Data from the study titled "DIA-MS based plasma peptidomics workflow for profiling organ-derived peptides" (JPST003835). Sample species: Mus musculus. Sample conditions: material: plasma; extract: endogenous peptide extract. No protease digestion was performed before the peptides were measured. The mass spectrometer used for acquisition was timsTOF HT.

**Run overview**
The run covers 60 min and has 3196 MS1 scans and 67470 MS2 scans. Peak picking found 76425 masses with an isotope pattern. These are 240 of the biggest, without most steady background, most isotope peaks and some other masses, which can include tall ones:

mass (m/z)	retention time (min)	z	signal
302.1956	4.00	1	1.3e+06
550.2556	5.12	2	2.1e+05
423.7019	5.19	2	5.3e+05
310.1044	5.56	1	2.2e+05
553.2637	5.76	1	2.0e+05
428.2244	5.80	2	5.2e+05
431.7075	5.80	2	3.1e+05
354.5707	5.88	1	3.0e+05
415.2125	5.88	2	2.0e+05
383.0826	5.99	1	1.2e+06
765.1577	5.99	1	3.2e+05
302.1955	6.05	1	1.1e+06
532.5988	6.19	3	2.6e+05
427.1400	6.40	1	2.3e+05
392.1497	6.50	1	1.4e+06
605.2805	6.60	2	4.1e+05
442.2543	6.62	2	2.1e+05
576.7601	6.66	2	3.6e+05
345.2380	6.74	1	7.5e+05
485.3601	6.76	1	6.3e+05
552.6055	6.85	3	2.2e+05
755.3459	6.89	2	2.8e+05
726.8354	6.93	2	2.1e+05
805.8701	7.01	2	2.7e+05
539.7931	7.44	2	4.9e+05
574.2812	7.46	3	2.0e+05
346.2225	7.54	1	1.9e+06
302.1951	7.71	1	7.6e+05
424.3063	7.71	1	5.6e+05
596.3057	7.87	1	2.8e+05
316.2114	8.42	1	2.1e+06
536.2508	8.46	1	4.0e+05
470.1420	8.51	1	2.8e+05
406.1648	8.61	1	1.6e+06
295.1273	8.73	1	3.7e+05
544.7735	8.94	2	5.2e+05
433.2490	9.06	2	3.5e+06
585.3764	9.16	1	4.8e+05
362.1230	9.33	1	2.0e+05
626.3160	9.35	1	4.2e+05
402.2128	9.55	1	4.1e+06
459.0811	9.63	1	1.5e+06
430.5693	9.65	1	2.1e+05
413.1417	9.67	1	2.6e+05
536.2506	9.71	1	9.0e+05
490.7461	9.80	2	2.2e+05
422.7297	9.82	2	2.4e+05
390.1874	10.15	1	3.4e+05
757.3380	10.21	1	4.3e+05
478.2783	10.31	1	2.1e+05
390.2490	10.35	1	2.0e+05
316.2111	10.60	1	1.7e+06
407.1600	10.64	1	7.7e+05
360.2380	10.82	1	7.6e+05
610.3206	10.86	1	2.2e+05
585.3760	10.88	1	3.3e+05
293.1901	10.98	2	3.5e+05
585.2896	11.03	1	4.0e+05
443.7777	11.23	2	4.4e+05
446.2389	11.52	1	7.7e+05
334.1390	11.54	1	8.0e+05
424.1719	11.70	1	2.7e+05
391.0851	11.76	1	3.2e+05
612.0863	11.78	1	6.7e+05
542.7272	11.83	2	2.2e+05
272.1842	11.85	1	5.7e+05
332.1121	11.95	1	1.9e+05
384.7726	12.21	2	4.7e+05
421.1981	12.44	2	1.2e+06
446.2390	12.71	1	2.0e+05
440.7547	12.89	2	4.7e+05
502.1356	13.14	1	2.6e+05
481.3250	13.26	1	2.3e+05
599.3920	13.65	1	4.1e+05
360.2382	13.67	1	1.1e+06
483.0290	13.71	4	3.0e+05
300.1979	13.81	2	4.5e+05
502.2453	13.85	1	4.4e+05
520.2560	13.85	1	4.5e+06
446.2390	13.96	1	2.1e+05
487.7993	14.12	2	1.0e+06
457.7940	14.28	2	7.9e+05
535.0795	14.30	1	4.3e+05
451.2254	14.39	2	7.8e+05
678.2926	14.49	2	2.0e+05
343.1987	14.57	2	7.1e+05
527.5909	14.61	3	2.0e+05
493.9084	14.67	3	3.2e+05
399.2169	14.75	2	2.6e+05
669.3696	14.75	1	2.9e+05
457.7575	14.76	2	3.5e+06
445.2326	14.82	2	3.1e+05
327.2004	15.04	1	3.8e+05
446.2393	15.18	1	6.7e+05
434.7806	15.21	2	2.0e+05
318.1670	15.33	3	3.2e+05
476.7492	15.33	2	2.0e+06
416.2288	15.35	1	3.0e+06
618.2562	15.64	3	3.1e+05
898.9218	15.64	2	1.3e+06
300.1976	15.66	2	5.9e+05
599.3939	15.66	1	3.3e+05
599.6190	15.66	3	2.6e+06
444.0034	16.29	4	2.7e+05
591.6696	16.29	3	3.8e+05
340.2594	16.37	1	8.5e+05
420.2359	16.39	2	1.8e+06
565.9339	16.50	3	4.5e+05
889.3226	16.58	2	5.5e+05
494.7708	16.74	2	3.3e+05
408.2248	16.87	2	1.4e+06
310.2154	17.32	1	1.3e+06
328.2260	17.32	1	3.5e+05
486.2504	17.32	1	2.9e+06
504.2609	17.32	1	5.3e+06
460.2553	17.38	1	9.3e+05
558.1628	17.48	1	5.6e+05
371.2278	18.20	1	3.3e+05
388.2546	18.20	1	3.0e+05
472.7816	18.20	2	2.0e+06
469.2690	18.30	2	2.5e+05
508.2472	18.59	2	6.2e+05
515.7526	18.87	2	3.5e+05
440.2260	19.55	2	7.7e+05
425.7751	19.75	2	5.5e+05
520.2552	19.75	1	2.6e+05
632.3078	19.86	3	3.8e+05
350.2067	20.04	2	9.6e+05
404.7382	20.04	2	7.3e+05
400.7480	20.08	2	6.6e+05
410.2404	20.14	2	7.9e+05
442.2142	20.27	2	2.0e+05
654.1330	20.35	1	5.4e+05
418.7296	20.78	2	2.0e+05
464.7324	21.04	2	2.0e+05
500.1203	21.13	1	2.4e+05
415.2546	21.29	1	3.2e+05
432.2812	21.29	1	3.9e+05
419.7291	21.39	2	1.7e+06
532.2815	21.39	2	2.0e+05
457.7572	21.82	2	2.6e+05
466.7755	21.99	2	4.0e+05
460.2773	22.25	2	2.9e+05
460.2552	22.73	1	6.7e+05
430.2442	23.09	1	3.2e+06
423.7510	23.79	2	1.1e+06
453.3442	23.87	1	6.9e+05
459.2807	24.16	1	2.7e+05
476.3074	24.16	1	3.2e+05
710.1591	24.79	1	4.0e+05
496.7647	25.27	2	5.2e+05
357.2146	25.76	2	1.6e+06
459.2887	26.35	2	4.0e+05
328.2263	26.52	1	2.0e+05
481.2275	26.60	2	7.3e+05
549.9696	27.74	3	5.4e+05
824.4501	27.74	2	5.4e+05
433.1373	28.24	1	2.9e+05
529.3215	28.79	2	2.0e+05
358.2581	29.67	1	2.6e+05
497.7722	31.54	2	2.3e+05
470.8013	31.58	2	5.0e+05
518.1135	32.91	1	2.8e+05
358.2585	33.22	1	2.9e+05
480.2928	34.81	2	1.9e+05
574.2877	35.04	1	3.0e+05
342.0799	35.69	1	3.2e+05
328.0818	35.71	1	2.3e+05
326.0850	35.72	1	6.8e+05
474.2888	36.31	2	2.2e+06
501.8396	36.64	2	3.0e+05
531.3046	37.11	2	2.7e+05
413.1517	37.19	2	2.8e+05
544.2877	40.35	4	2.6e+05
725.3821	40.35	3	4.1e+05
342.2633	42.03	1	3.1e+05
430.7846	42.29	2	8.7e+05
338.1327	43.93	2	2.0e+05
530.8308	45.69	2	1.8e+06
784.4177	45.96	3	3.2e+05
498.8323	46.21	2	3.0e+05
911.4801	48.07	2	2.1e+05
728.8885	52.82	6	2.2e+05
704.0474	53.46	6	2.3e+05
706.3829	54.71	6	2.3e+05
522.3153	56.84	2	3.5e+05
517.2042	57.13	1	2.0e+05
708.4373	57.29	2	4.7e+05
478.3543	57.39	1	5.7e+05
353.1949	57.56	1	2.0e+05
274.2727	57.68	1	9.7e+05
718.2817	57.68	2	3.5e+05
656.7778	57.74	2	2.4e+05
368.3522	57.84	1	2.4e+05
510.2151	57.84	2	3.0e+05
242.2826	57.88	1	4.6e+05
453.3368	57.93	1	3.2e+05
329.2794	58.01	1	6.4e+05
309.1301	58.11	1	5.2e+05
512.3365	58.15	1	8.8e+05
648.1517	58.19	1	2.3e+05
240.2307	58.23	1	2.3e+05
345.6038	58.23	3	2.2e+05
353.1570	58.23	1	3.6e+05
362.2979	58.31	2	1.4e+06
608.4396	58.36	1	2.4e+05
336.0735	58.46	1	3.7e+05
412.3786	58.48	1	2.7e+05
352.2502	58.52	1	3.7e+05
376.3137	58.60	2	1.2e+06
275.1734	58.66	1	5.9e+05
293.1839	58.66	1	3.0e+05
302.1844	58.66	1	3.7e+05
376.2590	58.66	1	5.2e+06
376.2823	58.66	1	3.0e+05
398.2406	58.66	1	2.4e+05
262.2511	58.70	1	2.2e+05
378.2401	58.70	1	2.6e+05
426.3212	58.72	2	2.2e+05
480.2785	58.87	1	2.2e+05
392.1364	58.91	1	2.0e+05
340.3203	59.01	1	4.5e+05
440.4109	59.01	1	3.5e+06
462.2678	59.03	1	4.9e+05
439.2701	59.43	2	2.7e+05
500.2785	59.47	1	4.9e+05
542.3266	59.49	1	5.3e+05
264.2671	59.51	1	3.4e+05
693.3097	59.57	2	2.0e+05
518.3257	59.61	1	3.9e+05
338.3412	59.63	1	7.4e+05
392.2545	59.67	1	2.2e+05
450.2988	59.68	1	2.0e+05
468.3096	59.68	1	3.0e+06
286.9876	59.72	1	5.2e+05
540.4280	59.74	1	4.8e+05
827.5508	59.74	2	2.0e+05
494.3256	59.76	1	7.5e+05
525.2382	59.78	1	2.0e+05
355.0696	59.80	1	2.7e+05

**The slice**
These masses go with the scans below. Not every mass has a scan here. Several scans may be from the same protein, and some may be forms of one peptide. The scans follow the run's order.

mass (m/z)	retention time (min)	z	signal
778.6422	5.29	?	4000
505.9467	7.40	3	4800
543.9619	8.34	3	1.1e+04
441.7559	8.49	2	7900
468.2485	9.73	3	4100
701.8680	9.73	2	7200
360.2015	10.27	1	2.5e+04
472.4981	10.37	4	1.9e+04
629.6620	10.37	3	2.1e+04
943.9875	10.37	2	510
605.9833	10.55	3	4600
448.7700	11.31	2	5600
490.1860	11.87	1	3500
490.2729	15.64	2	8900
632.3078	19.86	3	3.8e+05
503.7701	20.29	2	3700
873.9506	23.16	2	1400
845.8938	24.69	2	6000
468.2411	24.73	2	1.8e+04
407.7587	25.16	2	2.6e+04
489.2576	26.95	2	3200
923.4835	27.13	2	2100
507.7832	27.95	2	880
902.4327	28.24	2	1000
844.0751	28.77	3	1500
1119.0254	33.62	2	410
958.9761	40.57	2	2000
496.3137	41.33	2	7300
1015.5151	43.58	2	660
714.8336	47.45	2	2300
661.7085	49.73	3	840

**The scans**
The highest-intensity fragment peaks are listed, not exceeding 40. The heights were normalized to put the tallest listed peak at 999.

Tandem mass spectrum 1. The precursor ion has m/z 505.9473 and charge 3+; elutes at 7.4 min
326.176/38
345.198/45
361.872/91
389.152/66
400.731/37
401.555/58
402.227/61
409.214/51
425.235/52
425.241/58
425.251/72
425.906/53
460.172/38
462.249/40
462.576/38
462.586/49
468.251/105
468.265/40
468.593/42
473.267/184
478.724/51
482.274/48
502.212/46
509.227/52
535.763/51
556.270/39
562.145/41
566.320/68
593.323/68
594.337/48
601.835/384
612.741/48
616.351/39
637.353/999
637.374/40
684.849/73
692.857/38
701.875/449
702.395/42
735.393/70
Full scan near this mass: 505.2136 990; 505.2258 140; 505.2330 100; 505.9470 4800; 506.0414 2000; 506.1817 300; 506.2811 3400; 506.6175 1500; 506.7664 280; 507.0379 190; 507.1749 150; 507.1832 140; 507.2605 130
Putative peptide: LEAGSLKETRANRA
Confidence in the match: highly likely, 90%
From: Fibrillin-1 (Fbn1, Q61554)
Peak labels: 409.21: y7^2+, 425.24: y12^3+, 468.25: y13^3+, 473.27: y8^2+, 593.32: y11-NH3^2+, 601.84: y11^2+, 637.35: y12^2+, 701.88: y13^2+

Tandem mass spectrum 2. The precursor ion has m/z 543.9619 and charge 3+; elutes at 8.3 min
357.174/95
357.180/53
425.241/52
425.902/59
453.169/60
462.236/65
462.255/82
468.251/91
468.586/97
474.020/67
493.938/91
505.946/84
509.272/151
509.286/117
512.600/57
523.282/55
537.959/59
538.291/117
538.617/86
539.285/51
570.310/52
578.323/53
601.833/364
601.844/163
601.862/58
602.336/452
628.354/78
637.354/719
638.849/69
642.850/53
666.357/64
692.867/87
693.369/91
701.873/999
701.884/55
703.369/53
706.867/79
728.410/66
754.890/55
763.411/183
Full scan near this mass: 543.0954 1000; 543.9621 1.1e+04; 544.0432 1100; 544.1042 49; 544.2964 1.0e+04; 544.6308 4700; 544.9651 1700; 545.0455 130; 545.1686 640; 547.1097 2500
Against scan 1, the neutral mass is about 114.04 Da heavier. Shared peaks include scan 1's y11^2+, y12^2+, y13^2+ and y13^3+.
Putative peptide: NLEAGSLKETRANRA
Confidence in the match: highly likely, 90%
From: Fibrillin-1 (Fbn1, Q61554)
Peak labels: 357.17: b3, 468.25: y13^3+, 468.59: y13^3+ M+1, 505.95: y14^3+, 537.96: precursor-H2O^3+, 538.29: precursor-NH3^3+, 570.31: y5-NH3, 601.83: y11^2+, 602.34: y11^2+ M+1, 628.35: y12-H2O^2+, 637.35: y12^2+, 692.87: b13^2+, 693.37: y13-NH3^2+, 701.87: y13^2+

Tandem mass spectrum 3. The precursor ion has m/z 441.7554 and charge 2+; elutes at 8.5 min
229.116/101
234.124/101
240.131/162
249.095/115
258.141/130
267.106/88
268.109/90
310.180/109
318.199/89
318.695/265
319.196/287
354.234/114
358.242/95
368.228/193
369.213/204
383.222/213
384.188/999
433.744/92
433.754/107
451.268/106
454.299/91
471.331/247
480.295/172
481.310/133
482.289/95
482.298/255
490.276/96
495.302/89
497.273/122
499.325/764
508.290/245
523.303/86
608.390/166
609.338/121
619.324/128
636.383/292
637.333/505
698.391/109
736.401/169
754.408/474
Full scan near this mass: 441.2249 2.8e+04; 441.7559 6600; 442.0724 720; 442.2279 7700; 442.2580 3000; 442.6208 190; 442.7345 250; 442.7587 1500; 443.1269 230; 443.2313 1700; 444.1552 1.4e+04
Putative peptide: KGTVIHEV
Confidence in the match: almost certain, 99%
From: Transcription factor E4F1 (E4f1, Q8CCE9)
Peak labels: 229.12: y2-H2O, 310.18: b6-NH3^2+, 318.70: b6^2+, 368.23: b4-H2O, 369.21: b4-NH3, 384.19: y3, 451.27: int. TVIH, 471.33: a5, 481.31: b5-H2O, 482.30: b5-NH3, 497.27: y4, 499.33: b5, 608.39: a6, 636.38: b6, 736.40: y7-H2O, 754.41: y7

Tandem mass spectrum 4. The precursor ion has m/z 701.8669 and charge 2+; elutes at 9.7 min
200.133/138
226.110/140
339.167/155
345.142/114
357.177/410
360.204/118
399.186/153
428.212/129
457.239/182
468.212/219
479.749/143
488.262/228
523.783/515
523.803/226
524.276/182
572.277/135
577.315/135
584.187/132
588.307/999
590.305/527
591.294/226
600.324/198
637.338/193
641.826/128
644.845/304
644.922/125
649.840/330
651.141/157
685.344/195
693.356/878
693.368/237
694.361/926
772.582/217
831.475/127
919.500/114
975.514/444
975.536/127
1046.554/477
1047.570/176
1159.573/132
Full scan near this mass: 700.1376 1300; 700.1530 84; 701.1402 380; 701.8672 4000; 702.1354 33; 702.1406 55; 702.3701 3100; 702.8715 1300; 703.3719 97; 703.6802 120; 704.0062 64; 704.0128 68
Compared with scan 2, this peptide measures about 227.14 Da lighter. Recurring here: that scan's b3. Shifted by that mass, divided by the ion's charge: scan 2's y11^2+ to 488.26 (y9^2+ here), y12^2+ to 523.78 (y10^2+ here), y13^2+ to 588.31 (y11^2+ here).
Putative peptide: NLEAGSLKETRAN
Confidence in the match: almost certain, 99%
From: Fibrillin-1 (Fbn1, Q61554)
Peak labels: 339.17: b3-H2O, 345.14: int. EAGS, 357.18: b3, 360.20: y3, 428.21: b4, 468.21: b5-NH3, 479.75: y9-NH3^2+, 488.26: y9^2+, 523.78: y10^2+, 572.28: b6, 588.31: y11^2+, 600.32: b11^2+, 644.85: y12^2+, 685.34: b7, 693.36: precursor-NH3^2+, 831.48: y7, 975.51: y9, 1046.55: y10

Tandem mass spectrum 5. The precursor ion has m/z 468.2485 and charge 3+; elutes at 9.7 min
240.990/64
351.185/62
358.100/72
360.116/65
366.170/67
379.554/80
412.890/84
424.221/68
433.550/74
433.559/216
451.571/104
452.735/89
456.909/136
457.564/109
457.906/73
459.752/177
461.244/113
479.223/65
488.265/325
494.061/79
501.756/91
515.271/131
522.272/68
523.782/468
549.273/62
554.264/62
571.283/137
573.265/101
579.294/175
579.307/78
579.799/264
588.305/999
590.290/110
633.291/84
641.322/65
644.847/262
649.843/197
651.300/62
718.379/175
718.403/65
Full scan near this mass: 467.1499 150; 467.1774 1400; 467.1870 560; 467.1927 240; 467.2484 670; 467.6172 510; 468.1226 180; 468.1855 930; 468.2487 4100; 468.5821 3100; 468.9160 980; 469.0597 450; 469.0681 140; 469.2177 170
The same neutral mass as scan 4, at another charge and at about the same time. Recurring here: that scan's y9^2+, y10^2+, y11^2+ and y12^2+.
Putative peptide: NLEAGSLKETRAN
Confidence in the match: almost certain, 99%
From: Fibrillin-1 (Fbn1, Q61554)
Peak labels: 351.19: y6-NH3^2+, 459.75: y8^2+, 461.24: y4, 488.27: y9^2+, 515.27: y10-NH3^2+, 522.27: b10^2+, 523.78: y10^2+, 573.27: y5-NH3, 579.29: y11-H2O^2+, 588.31: y11^2+, 590.29: y5, 644.85: y12^2+, 718.38: y6

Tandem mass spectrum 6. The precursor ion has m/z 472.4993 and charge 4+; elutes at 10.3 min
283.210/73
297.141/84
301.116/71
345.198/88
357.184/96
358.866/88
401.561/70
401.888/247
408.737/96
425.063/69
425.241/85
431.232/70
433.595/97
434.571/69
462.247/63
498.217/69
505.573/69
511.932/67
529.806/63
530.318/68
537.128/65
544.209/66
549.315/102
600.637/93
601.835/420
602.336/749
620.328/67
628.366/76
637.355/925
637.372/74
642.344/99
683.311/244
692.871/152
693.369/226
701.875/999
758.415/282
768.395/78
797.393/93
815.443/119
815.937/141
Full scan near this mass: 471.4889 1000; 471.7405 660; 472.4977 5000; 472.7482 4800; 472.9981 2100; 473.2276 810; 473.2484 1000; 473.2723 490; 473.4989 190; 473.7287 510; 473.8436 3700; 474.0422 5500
Against scan 2, the neutral mass is about 257.10 Da heavier. The peaks in common include scan 2's y11^2+, y12^2+ and y13^2+.
Putative peptide: ADANLEAGSLKETRANRA
Confidence in the match: highly likely, 90%
From: Fibrillin-1 (Fbn1, Q61554)
Peak labels: 301.12: int. DAN, 401.56: y11^3+, 425.24: y12^3+, 431.23: y4, 529.81: y9^2+, 601.84: y11^2+, 637.36: y12^2+, 692.87: y13-H2O^2+, 693.37: y13-NH3^2+, 701.88: y13^2+, 758.42: y14^2+, 815.44: y15^2+

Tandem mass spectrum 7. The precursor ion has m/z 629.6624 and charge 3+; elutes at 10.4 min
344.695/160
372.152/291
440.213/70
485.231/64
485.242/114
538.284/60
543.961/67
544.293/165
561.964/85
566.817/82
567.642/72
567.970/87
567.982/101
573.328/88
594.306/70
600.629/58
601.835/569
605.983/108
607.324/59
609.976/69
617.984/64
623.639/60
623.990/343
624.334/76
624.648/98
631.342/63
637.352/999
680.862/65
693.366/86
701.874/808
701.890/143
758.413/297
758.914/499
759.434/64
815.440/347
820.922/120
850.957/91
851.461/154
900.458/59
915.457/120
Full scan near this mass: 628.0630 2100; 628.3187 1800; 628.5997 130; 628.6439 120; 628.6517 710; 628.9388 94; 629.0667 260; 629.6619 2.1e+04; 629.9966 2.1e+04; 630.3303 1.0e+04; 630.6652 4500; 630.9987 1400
Same neutral mass as scan 6, at another charge and at about the same time. Shared peaks include that scan's y11^2+, y12^2+, y13^2+, y14^2+ and y15^2+.
Putative peptide: ADANLEAGSLKETRANRA
Confidence in the match: highly likely, 90%
From: Fibrillin-1 (Fbn1, Q61554)
Peak labels: 344.70: y6^2+, 372.15: b4, 485.23: b5, 543.96: y15^3+, 567.64: y16^3+, 573.33: y10^2+, 601.84: y11^2+, 605.98: y17^3+, 623.99: precursor-NH3^3+, 637.35: y12^2+, 693.37: y13-NH3^2+, 701.87: y13^2+, 758.41: y14^2+, 758.91: y14^2+ M+1, 815.44: y15^2+, 850.96: y16^2+, 851.46: y16^2+ M+1

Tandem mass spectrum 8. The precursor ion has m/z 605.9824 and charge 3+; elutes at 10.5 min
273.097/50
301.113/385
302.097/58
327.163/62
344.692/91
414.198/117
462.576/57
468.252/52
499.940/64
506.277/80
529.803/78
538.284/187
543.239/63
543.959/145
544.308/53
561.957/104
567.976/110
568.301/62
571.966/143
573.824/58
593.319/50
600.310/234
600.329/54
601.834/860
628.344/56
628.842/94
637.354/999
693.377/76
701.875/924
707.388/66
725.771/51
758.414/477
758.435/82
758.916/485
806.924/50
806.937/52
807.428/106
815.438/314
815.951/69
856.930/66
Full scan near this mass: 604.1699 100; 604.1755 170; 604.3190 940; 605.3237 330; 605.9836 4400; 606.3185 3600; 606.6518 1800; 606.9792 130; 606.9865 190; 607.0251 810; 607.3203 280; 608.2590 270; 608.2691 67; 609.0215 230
Compared with scan 7, the neutral mass is about 71.04 Da lighter. The peaks in common include scan 7's y6^2+, y11^2+, y12^2+, y13^2+, y14^2+, y15^2+ and y15^3+. Moved by the same mass: scan 7's b4 to 301.11 (b3 here), b5 to 414.20 (b4 here).
Putative peptide: DANLEAGSLKETRANRA
Confidence in the match: highly likely, 90%
From: Fibrillin-1 (Fbn1, Q61554)
Peak labels: 301.11: b3, 344.69: y6^2+, 414.20: b4, 529.80: y9^2+, 543.24: b5, 543.96: y15^3+, 593.32: y11-NH3^2+, 600.31: precursor-NH3^3+, 601.83: y11^2+, 628.34: y12-H2O^2+, 628.84: y12-NH3^2+, 637.35: y12^2+, 701.88: y13^2+, 758.41: y14^2+, 758.92: y14^2+ M+1, 806.92: y15-NH3^2+, 815.44: y15^2+

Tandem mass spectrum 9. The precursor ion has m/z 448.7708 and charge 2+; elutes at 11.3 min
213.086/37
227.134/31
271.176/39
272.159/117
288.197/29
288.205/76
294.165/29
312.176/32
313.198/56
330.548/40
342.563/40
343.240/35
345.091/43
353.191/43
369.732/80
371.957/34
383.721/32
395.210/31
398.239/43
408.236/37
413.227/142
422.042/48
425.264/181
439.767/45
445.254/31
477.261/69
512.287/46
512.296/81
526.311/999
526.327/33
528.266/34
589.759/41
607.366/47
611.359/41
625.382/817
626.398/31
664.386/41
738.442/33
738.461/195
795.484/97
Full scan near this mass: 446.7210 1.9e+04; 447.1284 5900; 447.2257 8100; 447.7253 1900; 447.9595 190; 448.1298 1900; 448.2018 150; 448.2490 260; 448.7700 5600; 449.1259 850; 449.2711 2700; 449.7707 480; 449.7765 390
Putative peptide: TGLVTHRL
Confidence in the match: almost certain, 99%
From: Supervillin (Svil, Q8K4L3)
Peak labels: 271.18: y2-NH3, 272.16: b3, 288.21: y2, 313.20: y5^2+, 369.73: y6^2+, 398.24: y7^2+, 408.24: y3-NH3, 425.26: y3, 439.77: precursor-H2O^2+, 526.31: y4, 607.37: y5-H2O, 625.38: y5, 738.46: y6, 795.48: y7

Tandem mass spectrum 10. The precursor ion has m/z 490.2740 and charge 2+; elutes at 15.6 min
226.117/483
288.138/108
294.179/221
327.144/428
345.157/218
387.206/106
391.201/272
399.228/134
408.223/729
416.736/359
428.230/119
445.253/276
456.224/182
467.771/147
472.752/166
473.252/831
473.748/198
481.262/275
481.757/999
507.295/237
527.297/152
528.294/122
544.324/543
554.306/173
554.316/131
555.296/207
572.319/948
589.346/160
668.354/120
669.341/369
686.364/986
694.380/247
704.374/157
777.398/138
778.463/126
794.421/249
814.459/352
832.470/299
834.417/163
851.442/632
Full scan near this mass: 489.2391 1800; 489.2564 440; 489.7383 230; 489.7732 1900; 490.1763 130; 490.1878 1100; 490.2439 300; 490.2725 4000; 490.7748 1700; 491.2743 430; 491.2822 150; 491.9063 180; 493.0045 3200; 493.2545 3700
Putative peptide: KGTWVNKF
Confidence in the match: almost certain, 99%
From: Heparin cofactor 2 (Serpind1, P49182)
Peak labels: 294.18: y2, 327.14: int. GTW-H2O, 345.16: int. GTW, 387.21: int. TWV, 391.20: y3-NH3, 408.22: y3, 456.22: b4-NH3, 473.25: b4, 481.26: precursor-H2O^2+, 481.76: precursor-NH3^2+, 507.30: y4, 528.29: int. WVNK, 544.32: a5, 554.31: b5-H2O, 555.30: b5-NH3, 572.32: b5, 668.35: b6-H2O, 669.34: b6-NH3, 686.36: b6, 777.40: y6-NH3, 794.42: y6, 814.46: b7, 834.42: y7-NH3, 851.44: y7

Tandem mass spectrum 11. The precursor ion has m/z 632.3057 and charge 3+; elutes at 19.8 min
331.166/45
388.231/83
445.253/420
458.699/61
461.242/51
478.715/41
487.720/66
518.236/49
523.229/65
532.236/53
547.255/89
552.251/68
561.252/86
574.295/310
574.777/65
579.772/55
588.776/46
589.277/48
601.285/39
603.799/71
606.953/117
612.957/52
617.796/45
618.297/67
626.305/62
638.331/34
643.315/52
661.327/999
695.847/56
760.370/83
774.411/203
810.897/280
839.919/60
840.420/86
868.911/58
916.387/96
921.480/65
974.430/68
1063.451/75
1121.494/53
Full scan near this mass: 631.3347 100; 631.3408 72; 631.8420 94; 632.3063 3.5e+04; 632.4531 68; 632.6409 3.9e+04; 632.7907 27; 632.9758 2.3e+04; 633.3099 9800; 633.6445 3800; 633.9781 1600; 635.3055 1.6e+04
Putative peptide: SEKGTSALMTVELDEER
Confidence in the match: less likely, 30%
Close rivals: STSSQLGLMMVTLGMNQP (less likely, 5%)
The evidence is split between these peptides.
From: Supervillin (Svil, Q8K4L3), if the peptide is right
Peak labels for the first candidate: 331.17: b7^2+, 552.25: y9-H2O^2+, 561.25: y9^2+, 617.80: b12^2+, 618.30: b12^2+ M+1, 626.31: precursor-H2O^3+, 643.32: b7-H2O, 661.33: b7, 774.41: b8, 839.92: y15^2+, 840.42: y15^2+ M+1, 1121.49: y9

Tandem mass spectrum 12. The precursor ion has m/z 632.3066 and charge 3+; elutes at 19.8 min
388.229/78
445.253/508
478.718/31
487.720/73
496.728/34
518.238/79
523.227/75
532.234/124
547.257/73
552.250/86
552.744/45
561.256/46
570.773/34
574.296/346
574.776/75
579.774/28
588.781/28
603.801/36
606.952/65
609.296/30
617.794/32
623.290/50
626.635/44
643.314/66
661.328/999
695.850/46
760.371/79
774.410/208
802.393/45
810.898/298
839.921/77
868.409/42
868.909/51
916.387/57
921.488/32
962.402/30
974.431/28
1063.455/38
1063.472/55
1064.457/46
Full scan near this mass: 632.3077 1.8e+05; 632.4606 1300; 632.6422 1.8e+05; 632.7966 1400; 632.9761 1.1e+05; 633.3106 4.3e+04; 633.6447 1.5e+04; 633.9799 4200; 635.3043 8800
Putative peptide: SEKGTSALMTVELDEER
Confidence in the match: less likely, 35%
From: Supervillin (Svil, Q8K4L3), if the peptide is right
Peak labels: 552.25: y9-H2O^2+, 552.74: y9-NH3^2+, 561.26: y9^2+, 609.30: b12-NH3^2+, 617.79: b12^2+, 626.64: precursor-NH3^3+, 643.31: b7-H2O, 661.33: b7, 774.41: b8, 839.92: y15^2+

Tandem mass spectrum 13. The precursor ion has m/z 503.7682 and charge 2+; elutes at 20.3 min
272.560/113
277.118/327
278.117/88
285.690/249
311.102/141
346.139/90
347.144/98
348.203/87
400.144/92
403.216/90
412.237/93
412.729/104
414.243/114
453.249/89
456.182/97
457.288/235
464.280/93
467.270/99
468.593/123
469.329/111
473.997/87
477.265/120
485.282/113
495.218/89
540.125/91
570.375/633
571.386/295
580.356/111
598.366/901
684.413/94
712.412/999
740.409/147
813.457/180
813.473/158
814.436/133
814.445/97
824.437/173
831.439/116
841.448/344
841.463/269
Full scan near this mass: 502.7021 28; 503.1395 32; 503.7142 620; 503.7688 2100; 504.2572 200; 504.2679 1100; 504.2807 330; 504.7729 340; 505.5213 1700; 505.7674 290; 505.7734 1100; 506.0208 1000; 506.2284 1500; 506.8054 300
Putative peptide: TGVRAINEF
Confidence in the match: almost certain, 99%
From: Proton-coupled zinc antiporter SLC30A9, mitochondrial (Slc30a9, Q5IRJ6)
Peak labels: 277.12: y2-H2O, 414.24: b4, 453.25: y8^2+, 457.29: a5, 467.27: b5-H2O, 485.28: b5, 570.38: a6, 580.36: b6-H2O, 598.37: b6, 684.41: a7, 712.41: b7, 813.46: a8, 824.44: b8-NH3, 831.44: y7-NH3, 841.45: b8

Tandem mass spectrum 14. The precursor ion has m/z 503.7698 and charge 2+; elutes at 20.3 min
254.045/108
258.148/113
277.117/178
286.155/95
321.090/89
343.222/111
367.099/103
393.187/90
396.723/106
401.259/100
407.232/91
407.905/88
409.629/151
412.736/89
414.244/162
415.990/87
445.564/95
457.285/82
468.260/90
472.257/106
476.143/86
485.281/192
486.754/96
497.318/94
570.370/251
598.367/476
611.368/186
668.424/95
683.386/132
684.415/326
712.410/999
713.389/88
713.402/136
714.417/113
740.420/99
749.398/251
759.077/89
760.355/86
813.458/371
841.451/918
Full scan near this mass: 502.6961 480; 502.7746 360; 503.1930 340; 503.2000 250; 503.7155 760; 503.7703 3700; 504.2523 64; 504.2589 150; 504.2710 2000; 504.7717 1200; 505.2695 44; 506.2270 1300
The same precursor as scan 13 and at about the same time. Recurring here: that scan's b4, b5, b6, b7 and b8.
Putative peptide: TGVRAINEF
Confidence in the match: almost certain, 99%
From: Proton-coupled zinc antiporter SLC30A9, mitochondrial (Slc30a9, Q5IRJ6)
Peak labels: 258.15: b3, 277.12: y2-H2O, 414.24: b4, 457.29: a5, 468.26: b5-NH3, 485.28: b5, 570.37: a6, 598.37: b6, 684.42: a7, 712.41: b7, 749.40: y6, 813.46: a8, 841.45: b8

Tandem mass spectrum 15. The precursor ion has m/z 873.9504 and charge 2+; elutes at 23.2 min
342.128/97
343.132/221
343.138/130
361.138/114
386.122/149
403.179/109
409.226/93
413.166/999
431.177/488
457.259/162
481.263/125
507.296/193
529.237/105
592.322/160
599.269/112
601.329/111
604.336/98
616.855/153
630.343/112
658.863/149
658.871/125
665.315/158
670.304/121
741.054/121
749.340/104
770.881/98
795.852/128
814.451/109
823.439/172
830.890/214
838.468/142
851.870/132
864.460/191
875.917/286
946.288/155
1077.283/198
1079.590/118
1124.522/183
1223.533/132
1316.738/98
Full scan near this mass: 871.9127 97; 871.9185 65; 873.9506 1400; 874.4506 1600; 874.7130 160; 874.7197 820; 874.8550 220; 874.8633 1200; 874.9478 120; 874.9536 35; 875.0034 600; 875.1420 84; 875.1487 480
Putative peptide: [Acetyl]-SETAPAAPAAPAPVEKTP
Confidence in the match: about even, 60%
From: Histone H1.3 (H1-3, P43277), if the peptide is right
Peak labels: 342.13: b3-H2O, 413.17: b4-H2O, 431.18: b4, 599.27: b6, 601.33: y13-H2O^2+, 658.86: y14^2+, 670.30: b7, 749.34: b8-H2O, 838.47: y8

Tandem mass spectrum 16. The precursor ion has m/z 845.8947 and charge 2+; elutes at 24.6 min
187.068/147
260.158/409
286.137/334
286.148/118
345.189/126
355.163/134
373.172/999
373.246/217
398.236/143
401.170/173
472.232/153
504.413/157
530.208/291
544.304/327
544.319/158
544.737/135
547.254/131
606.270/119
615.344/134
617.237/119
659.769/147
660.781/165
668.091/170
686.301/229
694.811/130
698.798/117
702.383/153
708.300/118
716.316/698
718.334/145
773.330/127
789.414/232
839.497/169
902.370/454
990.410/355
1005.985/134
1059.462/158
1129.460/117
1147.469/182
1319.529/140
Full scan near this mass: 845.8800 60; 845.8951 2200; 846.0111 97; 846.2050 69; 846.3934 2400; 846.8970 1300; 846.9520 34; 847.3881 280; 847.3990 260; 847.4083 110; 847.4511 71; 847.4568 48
Putative peptide: DAVSPTDSESSAGNILQ
Confidence in the match: almost certain, 99%
From: Heparin cofactor 2 (Serpind1, P49182)
Peak labels: 187.07: b2, 260.16: y2, 286.14: b3, 355.16: b4-H2O, 373.17: b4, 373.25: y3, 398.24: int. GNIL, 530.21: int. PTDSE, 544.30: y5, 615.34: y6, 617.24: int. PTDSES, 686.30: b7, 702.38: y7, 773.33: b8, 789.41: y8, 902.37: b9, 1129.46: b12-H2O, 1147.47: b12

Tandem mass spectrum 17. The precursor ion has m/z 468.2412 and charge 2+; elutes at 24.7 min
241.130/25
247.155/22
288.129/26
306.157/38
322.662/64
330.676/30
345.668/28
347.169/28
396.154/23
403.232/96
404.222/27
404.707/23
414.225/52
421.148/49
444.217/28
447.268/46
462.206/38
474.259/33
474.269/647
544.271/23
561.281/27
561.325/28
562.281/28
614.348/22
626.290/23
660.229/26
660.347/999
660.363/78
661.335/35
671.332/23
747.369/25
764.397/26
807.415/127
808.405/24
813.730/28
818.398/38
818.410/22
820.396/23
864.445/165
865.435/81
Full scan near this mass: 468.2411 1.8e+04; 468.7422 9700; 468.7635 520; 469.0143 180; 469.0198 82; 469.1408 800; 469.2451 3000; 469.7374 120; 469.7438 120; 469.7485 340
Putative peptide: AGFWAREV
Confidence in the match: almost certain, 99%
From: Dimethylglycine dehydrogenase, mitochondrial (Dmgdh, Q9DBT9)
Peak labels: 330.68: y5^2+, 403.23: y3, 414.23: int. WAR, 474.27: y4, 660.35: y5, 807.42: y6, 818.40: b7, 864.45: y7

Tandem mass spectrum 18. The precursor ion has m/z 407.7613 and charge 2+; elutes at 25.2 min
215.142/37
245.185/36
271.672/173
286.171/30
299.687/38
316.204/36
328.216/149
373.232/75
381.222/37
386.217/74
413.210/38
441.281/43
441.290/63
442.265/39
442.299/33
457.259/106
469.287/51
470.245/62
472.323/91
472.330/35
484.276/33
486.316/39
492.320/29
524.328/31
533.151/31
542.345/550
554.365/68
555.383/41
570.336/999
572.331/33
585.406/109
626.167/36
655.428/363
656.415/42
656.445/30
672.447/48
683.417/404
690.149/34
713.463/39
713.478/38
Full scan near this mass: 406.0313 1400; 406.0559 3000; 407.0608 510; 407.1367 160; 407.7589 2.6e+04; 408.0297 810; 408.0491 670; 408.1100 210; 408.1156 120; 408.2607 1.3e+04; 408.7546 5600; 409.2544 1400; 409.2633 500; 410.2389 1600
Putative peptide: TGARALIL
Confidence in the match: almost certain, 98%
From: ATP-dependent RNA helicase DDX54 (Ddx54, Q8K4L0)
Peak labels: 245.19: y2, 386.22: b4, 457.26: b5, 570.34: b6, 585.41: y5, 655.43: a7, 656.45: y6, 683.42: b7, 713.46: y7

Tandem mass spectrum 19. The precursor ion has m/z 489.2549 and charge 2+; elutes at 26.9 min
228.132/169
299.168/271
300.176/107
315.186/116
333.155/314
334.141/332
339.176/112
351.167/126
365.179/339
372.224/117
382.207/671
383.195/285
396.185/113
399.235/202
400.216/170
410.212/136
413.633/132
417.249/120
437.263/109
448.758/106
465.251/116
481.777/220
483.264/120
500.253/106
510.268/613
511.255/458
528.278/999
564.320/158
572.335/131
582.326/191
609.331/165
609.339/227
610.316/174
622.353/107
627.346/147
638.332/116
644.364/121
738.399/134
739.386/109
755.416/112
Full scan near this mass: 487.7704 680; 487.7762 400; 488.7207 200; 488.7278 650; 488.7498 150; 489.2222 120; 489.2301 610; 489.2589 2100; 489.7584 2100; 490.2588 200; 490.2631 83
Putative peptide: QGLTQVQGF
Confidence in the match: almost certain, 99%
From: Dihydropyrimidine dehydrogenase [NADP(+)] (Dpyd, Q8CHR6)
Peak labels: 299.17: b3, 333.16: y3-H2O, 334.14: y3-NH3, 351.17: y3, 372.22: a4, 382.21: b4-H2O, 383.20: b4-NH3, 400.22: b4, 510.27: b5-H2O, 511.26: b5-NH3, 528.28: b5, 609.34: b6-H2O, 610.32: b6-NH3, 627.35: b6, 755.42: b7

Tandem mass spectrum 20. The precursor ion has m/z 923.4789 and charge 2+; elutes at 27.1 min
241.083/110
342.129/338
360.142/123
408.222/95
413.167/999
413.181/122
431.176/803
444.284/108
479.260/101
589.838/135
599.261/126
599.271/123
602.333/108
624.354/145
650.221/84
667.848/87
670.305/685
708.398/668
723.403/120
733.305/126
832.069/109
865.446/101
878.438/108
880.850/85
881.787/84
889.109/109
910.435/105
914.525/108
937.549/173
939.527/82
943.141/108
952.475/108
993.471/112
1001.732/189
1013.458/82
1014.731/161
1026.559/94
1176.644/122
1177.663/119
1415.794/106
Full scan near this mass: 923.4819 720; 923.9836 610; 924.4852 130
Putative peptide: [Acetyl]-SETAPAAPAAPAPVEKTPV
Confidence in the match: highly likely, 90%
From: Histone H1.3 (H1-3, P43277)
Peak labels: 241.08: b2-H2O, 342.13: b3-H2O, 360.14: b3, 408.22: int. PAAPA, 413.17: b4-H2O, 431.18: b4, 444.28: y4, 479.26: int. PAAPAA, 599.27: b6, 624.35: y13^2+, 670.31: b7, 708.40: y15^2+, 937.55: y9, 1176.64: y12, 1415.79: y15

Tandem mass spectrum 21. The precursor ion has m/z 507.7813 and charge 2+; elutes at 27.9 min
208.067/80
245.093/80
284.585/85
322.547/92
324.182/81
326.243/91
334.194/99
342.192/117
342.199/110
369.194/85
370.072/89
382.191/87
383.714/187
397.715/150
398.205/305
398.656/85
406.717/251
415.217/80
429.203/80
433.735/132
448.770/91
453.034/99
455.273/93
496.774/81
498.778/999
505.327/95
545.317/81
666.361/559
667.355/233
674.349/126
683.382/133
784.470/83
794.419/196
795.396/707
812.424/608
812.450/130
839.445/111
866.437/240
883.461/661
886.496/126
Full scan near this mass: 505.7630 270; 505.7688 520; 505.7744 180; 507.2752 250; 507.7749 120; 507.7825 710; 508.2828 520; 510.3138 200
Putative peptide: QGLRLDEAL
Confidence in the match: almost certain, 98%
From: Golgi-specific brefeldin A-resistance guanine nucleotide exchange factor 1 (Gbf1, Q6DFZ1)
Peak labels: 342.19: b6^2+, 397.72: b7-H2O^2+, 398.21: b7-NH3^2+, 406.72: b7^2+, 455.27: b4, 498.78: precursor-H2O^2+, 666.36: b6-NH3, 683.38: b6, 794.42: b7-H2O, 795.40: b7-NH3, 812.42: b7, 812.45: y7-NH3, 866.44: b8-NH3, 883.46: b8, 886.50: y8

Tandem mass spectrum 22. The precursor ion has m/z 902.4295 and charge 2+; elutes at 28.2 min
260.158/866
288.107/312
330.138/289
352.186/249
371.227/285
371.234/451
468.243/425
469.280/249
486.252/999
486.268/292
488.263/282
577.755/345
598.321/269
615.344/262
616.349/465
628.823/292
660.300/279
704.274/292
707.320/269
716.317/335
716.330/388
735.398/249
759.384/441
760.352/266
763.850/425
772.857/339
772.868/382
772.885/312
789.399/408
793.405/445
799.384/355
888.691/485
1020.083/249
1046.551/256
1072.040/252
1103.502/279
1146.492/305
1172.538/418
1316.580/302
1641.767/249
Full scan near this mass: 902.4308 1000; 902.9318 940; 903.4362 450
Compared with scan 16, the neutral mass is about 113.07 Da heavier. The peaks in common include that scan's y2, y6 and y8. Shifted by that mass: scan 16's b4 to 486.25 (b5 here), b7 to 799.38 (b8 here).
Putative peptide: IDAVSPTDSESSAGNILQ
Confidence in the match: highly likely, 90%
From: Heparin cofactor 2 (Serpind1, P49182)
Peak labels: 260.16: y2, 330.14: int. SAGN, 468.24: b5-H2O, 486.25: b5, 598.32: y6-NH3, 615.34: y6, 789.40: y8, 799.38: b8, 1103.50: y11-NH3

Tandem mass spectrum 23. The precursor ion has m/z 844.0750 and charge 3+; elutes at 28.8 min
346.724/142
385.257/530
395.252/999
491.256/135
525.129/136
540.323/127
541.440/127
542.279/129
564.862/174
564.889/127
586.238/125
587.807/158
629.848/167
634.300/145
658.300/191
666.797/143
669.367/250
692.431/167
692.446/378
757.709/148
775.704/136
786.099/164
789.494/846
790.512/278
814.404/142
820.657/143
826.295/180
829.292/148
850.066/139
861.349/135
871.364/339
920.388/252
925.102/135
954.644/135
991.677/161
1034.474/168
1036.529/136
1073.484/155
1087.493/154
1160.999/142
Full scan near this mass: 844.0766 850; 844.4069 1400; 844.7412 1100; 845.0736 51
Putative peptide: IVRGDQPGASGDNDDDEPPPLPRL
Confidence in the match: highly likely, 90%
From: Membrane-associated progesterone receptor component 1 (Pgrmc1, O55022)
Peak labels: 346.72: y6^2+, 385.26: y3, 395.25: y7^2+, 491.26: b10^2+, 634.30: b13^2+, 669.37: b6, 692.45: y6, 789.49: y7, 871.36: b17^2+, 1073.48: b21^2+

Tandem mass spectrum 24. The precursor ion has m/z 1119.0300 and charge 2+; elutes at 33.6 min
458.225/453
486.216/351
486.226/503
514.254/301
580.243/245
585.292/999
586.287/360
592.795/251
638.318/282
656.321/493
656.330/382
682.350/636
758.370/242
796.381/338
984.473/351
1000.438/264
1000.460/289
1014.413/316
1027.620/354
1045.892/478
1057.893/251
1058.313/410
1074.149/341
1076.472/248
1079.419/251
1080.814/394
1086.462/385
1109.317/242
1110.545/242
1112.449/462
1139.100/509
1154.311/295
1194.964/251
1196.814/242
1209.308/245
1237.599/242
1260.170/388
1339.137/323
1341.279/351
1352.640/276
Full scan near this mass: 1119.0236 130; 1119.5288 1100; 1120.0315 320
Putative peptide: AAEDVVATGADPSELEGGGLLHE
Confidence in the match: highly likely, 90%
From: Membrane-associated progesterone receptor component 1 (Pgrmc1, O55022)
Peak labels: 458.23: a5, 486.22: b5, 585.29: b6, 638.32: b7-H2O, 656.32: b7, 682.35: y7, 796.38: b9-H2O, 1000.46: b11, 1237.60: y12, 1352.64: y13

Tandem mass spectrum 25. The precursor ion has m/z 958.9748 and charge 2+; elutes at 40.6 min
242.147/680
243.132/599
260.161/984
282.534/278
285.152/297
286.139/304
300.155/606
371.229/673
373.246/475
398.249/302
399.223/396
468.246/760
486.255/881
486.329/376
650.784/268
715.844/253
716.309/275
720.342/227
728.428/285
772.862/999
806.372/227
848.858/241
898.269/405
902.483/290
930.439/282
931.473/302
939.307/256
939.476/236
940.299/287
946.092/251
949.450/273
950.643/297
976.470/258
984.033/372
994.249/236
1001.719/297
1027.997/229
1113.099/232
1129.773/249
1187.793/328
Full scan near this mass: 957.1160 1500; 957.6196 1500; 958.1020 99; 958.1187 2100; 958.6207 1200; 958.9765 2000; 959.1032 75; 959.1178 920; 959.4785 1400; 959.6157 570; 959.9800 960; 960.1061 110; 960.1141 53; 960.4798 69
Compared with scan 22, this peptide measures about 113.09 Da heavier. Recurring here: that scan's b5. Shifted by that mass: scan 22's y2 to 373.25 (y3 here), y6 to 728.43 (y7 here).
Putative peptide: IDAVSPTDSESSAGNILQL
Confidence in the match: highly likely, 90%
From: Heparin cofactor 2 (Serpind1, P49182)
Peak labels: 243.13: y2-NH3, 260.16: y2, 286.14: int. DAV, 300.16: b3, 371.23: a4, 373.25: y3, 399.22: b4, 468.25: b5-H2O, 486.26: b5, 486.33: y4, 728.43: y7

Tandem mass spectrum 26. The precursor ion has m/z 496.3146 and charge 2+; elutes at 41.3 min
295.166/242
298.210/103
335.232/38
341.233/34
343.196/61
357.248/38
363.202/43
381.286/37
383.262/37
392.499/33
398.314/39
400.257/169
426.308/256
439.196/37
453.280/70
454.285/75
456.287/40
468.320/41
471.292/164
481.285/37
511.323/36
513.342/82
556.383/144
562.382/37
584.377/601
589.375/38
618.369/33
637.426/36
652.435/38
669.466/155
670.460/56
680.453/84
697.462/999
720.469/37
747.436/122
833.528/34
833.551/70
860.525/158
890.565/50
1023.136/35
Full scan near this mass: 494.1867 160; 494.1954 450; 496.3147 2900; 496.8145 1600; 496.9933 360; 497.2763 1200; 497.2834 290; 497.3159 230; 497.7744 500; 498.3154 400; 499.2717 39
Putative peptide: TGLKALLYL
Confidence in the match: almost certain, 99%
From: Dihydropyrimidine dehydrogenase [NADP(+)] (Dpyd, Q8CHR6)
Peak labels: 295.17: y2, 400.26: b4, 426.31: int. LKAL, 453.28: b5-H2O, 471.29: b5, 556.38: a6, 584.38: b6, 669.47: a7, 697.46: b7, 720.47: y6, 833.55: y7, 860.53: b8, 890.57: y8

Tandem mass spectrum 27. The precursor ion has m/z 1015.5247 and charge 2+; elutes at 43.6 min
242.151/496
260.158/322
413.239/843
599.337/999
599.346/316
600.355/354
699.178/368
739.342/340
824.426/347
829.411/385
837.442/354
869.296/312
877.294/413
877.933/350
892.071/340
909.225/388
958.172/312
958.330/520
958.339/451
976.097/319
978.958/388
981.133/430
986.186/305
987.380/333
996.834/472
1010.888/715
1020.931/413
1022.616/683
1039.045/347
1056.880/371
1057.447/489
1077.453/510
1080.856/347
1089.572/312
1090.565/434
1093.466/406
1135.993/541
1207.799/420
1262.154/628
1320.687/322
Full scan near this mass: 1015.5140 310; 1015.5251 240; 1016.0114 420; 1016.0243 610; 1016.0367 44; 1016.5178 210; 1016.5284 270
Putative peptide: IIDAVSPTDSESSAGNILQL
Confidence in the match: about even, 60%
From: Heparin cofactor 2 (Serpind1, P49182), if the peptide is right
Peak labels: 242.15: y2-H2O, 260.16: y2, 413.24: b4, 599.34: b6

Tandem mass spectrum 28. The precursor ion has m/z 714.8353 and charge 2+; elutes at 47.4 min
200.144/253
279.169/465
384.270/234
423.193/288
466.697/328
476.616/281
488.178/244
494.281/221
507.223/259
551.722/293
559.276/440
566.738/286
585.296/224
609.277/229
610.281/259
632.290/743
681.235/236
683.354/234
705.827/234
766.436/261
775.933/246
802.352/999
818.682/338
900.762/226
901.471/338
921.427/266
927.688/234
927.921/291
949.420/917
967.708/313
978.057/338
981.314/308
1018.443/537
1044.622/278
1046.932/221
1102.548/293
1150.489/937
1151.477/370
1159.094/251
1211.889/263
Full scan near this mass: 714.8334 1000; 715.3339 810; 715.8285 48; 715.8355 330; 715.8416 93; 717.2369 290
Putative peptide: [Acetyl]-MDQARSAFSNLF
Confidence in the match: highly likely, 90%
From: Transferrin receptor protein 1 (Tfrc, Q62351)
Peak labels: 279.17: y2, 466.70: b8-NH3^2+, 488.18: b4, 566.74: b10-H2O^2+, 610.28: y5-NH3, 632.29: b11^2+, 705.83: precursor-H2O^2+, 802.35: b7, 949.42: b8, 1018.44: b9-H2O, 1150.49: b10

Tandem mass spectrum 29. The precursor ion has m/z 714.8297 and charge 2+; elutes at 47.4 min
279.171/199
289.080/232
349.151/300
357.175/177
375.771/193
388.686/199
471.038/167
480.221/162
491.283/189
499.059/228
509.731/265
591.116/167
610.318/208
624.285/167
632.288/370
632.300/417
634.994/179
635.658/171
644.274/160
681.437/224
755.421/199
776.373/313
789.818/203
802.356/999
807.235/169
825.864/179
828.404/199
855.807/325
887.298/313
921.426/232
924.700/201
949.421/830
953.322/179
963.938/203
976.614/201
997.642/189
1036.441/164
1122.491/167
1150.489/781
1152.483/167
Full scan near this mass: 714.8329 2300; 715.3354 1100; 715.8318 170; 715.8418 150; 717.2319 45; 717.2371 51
The same precursor as scan 28 and at about the same time. The peaks in common include that scan's b7, b8, b10, b11^2+ and y2.
Putative peptide: [Acetyl]-MDQARSAFSNLF
Confidence in the match: almost certain, 99%
From: Transferrin receptor protein 1 (Tfrc, Q62351)
Peak labels: 279.17: y2, 289.08: b2, 349.15: int. FSN, 509.73: b9-H2O^2+, 632.29: b11^2+, 644.27: b5, 802.36: b7, 949.42: b8, 1036.44: b9, 1122.49: a10, 1150.49: b10

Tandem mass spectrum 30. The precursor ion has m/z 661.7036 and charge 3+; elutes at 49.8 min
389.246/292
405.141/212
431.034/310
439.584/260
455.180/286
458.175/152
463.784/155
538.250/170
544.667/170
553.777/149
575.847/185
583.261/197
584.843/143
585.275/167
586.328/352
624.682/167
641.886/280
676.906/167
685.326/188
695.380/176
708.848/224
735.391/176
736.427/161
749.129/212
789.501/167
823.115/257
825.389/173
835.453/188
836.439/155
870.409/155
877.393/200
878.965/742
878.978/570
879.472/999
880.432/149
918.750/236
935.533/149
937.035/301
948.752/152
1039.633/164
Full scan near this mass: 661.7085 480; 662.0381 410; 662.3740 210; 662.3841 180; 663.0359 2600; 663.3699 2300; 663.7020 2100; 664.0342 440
Putative peptide: ILSGEMAIELHLQFLIR
Confidence in the match: highly likely, 90%
From: 26S proteasome non-ATPase regulatory subunit 1 (Psmd1, Q3TXS7)
Peak labels: 463.78: y7^2+, 575.85: y9-H2O^2+, 584.84: y9^2+, 676.91: y11^2+, 789.50: y6, 835.45: y14^2+, 878.98: y15^2+, 935.53: y16^2+, 1039.63: y8

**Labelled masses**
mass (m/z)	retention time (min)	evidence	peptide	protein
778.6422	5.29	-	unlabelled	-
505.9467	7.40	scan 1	LEAGSLKETRANRA	Fbn1
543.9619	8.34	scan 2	NLEAGSLKETRANRA	Fbn1
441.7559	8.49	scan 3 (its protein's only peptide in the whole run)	KGTVIHEV	E4f1 (rests on one peptide)
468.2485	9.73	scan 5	NLEAGSLKETRAN	Fbn1
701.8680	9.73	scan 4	NLEAGSLKETRAN	Fbn1
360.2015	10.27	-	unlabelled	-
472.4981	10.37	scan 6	ADANLEAGSLKETRANRA	Fbn1
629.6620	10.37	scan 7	ADANLEAGSLKETRANRA	Fbn1
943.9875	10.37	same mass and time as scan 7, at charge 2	ADANLEAGSLKETRANRA	Fbn1
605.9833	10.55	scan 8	DANLEAGSLKETRANRA	Fbn1
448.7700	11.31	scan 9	TGLVTHRL	Svil
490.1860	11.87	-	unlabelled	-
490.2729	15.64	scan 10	KGTWVNKF	Serpind1
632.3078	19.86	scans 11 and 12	SEKGTSALMTVELDEER (only a guess)	Svil, if the peptide is right
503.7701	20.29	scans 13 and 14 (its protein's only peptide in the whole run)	TGVRAINEF	Slc30a9 (rests on one peptide)
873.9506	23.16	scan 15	[Acetyl]-SETAPAAPAAPAPVEKTP (uncertain)	H1-3, if the peptide is right
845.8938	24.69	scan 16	DAVSPTDSESSAGNILQ	Serpind1
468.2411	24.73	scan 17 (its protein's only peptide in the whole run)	AGFWAREV	Dmgdh (rests on one peptide)
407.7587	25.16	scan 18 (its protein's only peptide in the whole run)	TGARALIL	Ddx54 (rests on one peptide)
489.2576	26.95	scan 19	QGLTQVQGF	Dpyd
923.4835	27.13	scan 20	[Acetyl]-SETAPAAPAAPAPVEKTPV	H1-3
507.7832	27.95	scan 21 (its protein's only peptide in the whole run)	QGLRLDEAL	Gbf1 (rests on one peptide)
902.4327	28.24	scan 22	IDAVSPTDSESSAGNILQ	Serpind1
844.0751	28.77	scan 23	IVRGDQPGASGDNDDDEPPPLPRL	Pgrmc1
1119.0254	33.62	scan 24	AAEDVVATGADPSELEGGGLLHE	Pgrmc1
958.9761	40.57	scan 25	IDAVSPTDSESSAGNILQL	Serpind1
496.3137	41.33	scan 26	TGLKALLYL	Dpyd
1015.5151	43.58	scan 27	IIDAVSPTDSESSAGNILQL (uncertain)	Serpind1, if the peptide is right
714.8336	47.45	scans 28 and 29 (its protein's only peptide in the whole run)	[Acetyl]-MDQARSAFSNLF	Tfrc (rests on one peptide)
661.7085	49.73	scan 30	ILSGEMAIELHLQFLIR	Psmd1

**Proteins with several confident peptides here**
- Scans 1, 2, 4, 5, 6, 7 and 8: 5 peptides of Fibrillin-1 (Fbn1, Q61554). These scans cover residues 25-42 of its 2873 residues.
- Scans 10, 16, 22 and 25: 4 peptides of Heparin cofactor 2 (Serpind1, P49182). These scans cover residues 77-95 and 275-282 of its 478 residues. Scan 27 may belong here too.
- Scans 19 and 26: 2 peptides of Dihydropyrimidine dehydrogenase [NADP(+)] (Dpyd, Q8CHR6). These scans cover residues 295-303 and 832-840 of its 1025 residues.
- Scans 23 and 24: 2 peptides of Membrane-associated progesterone receptor component 1 (Pgrmc1, O55022). These scans cover residues 2-24 and 45-68 of its 195 residues.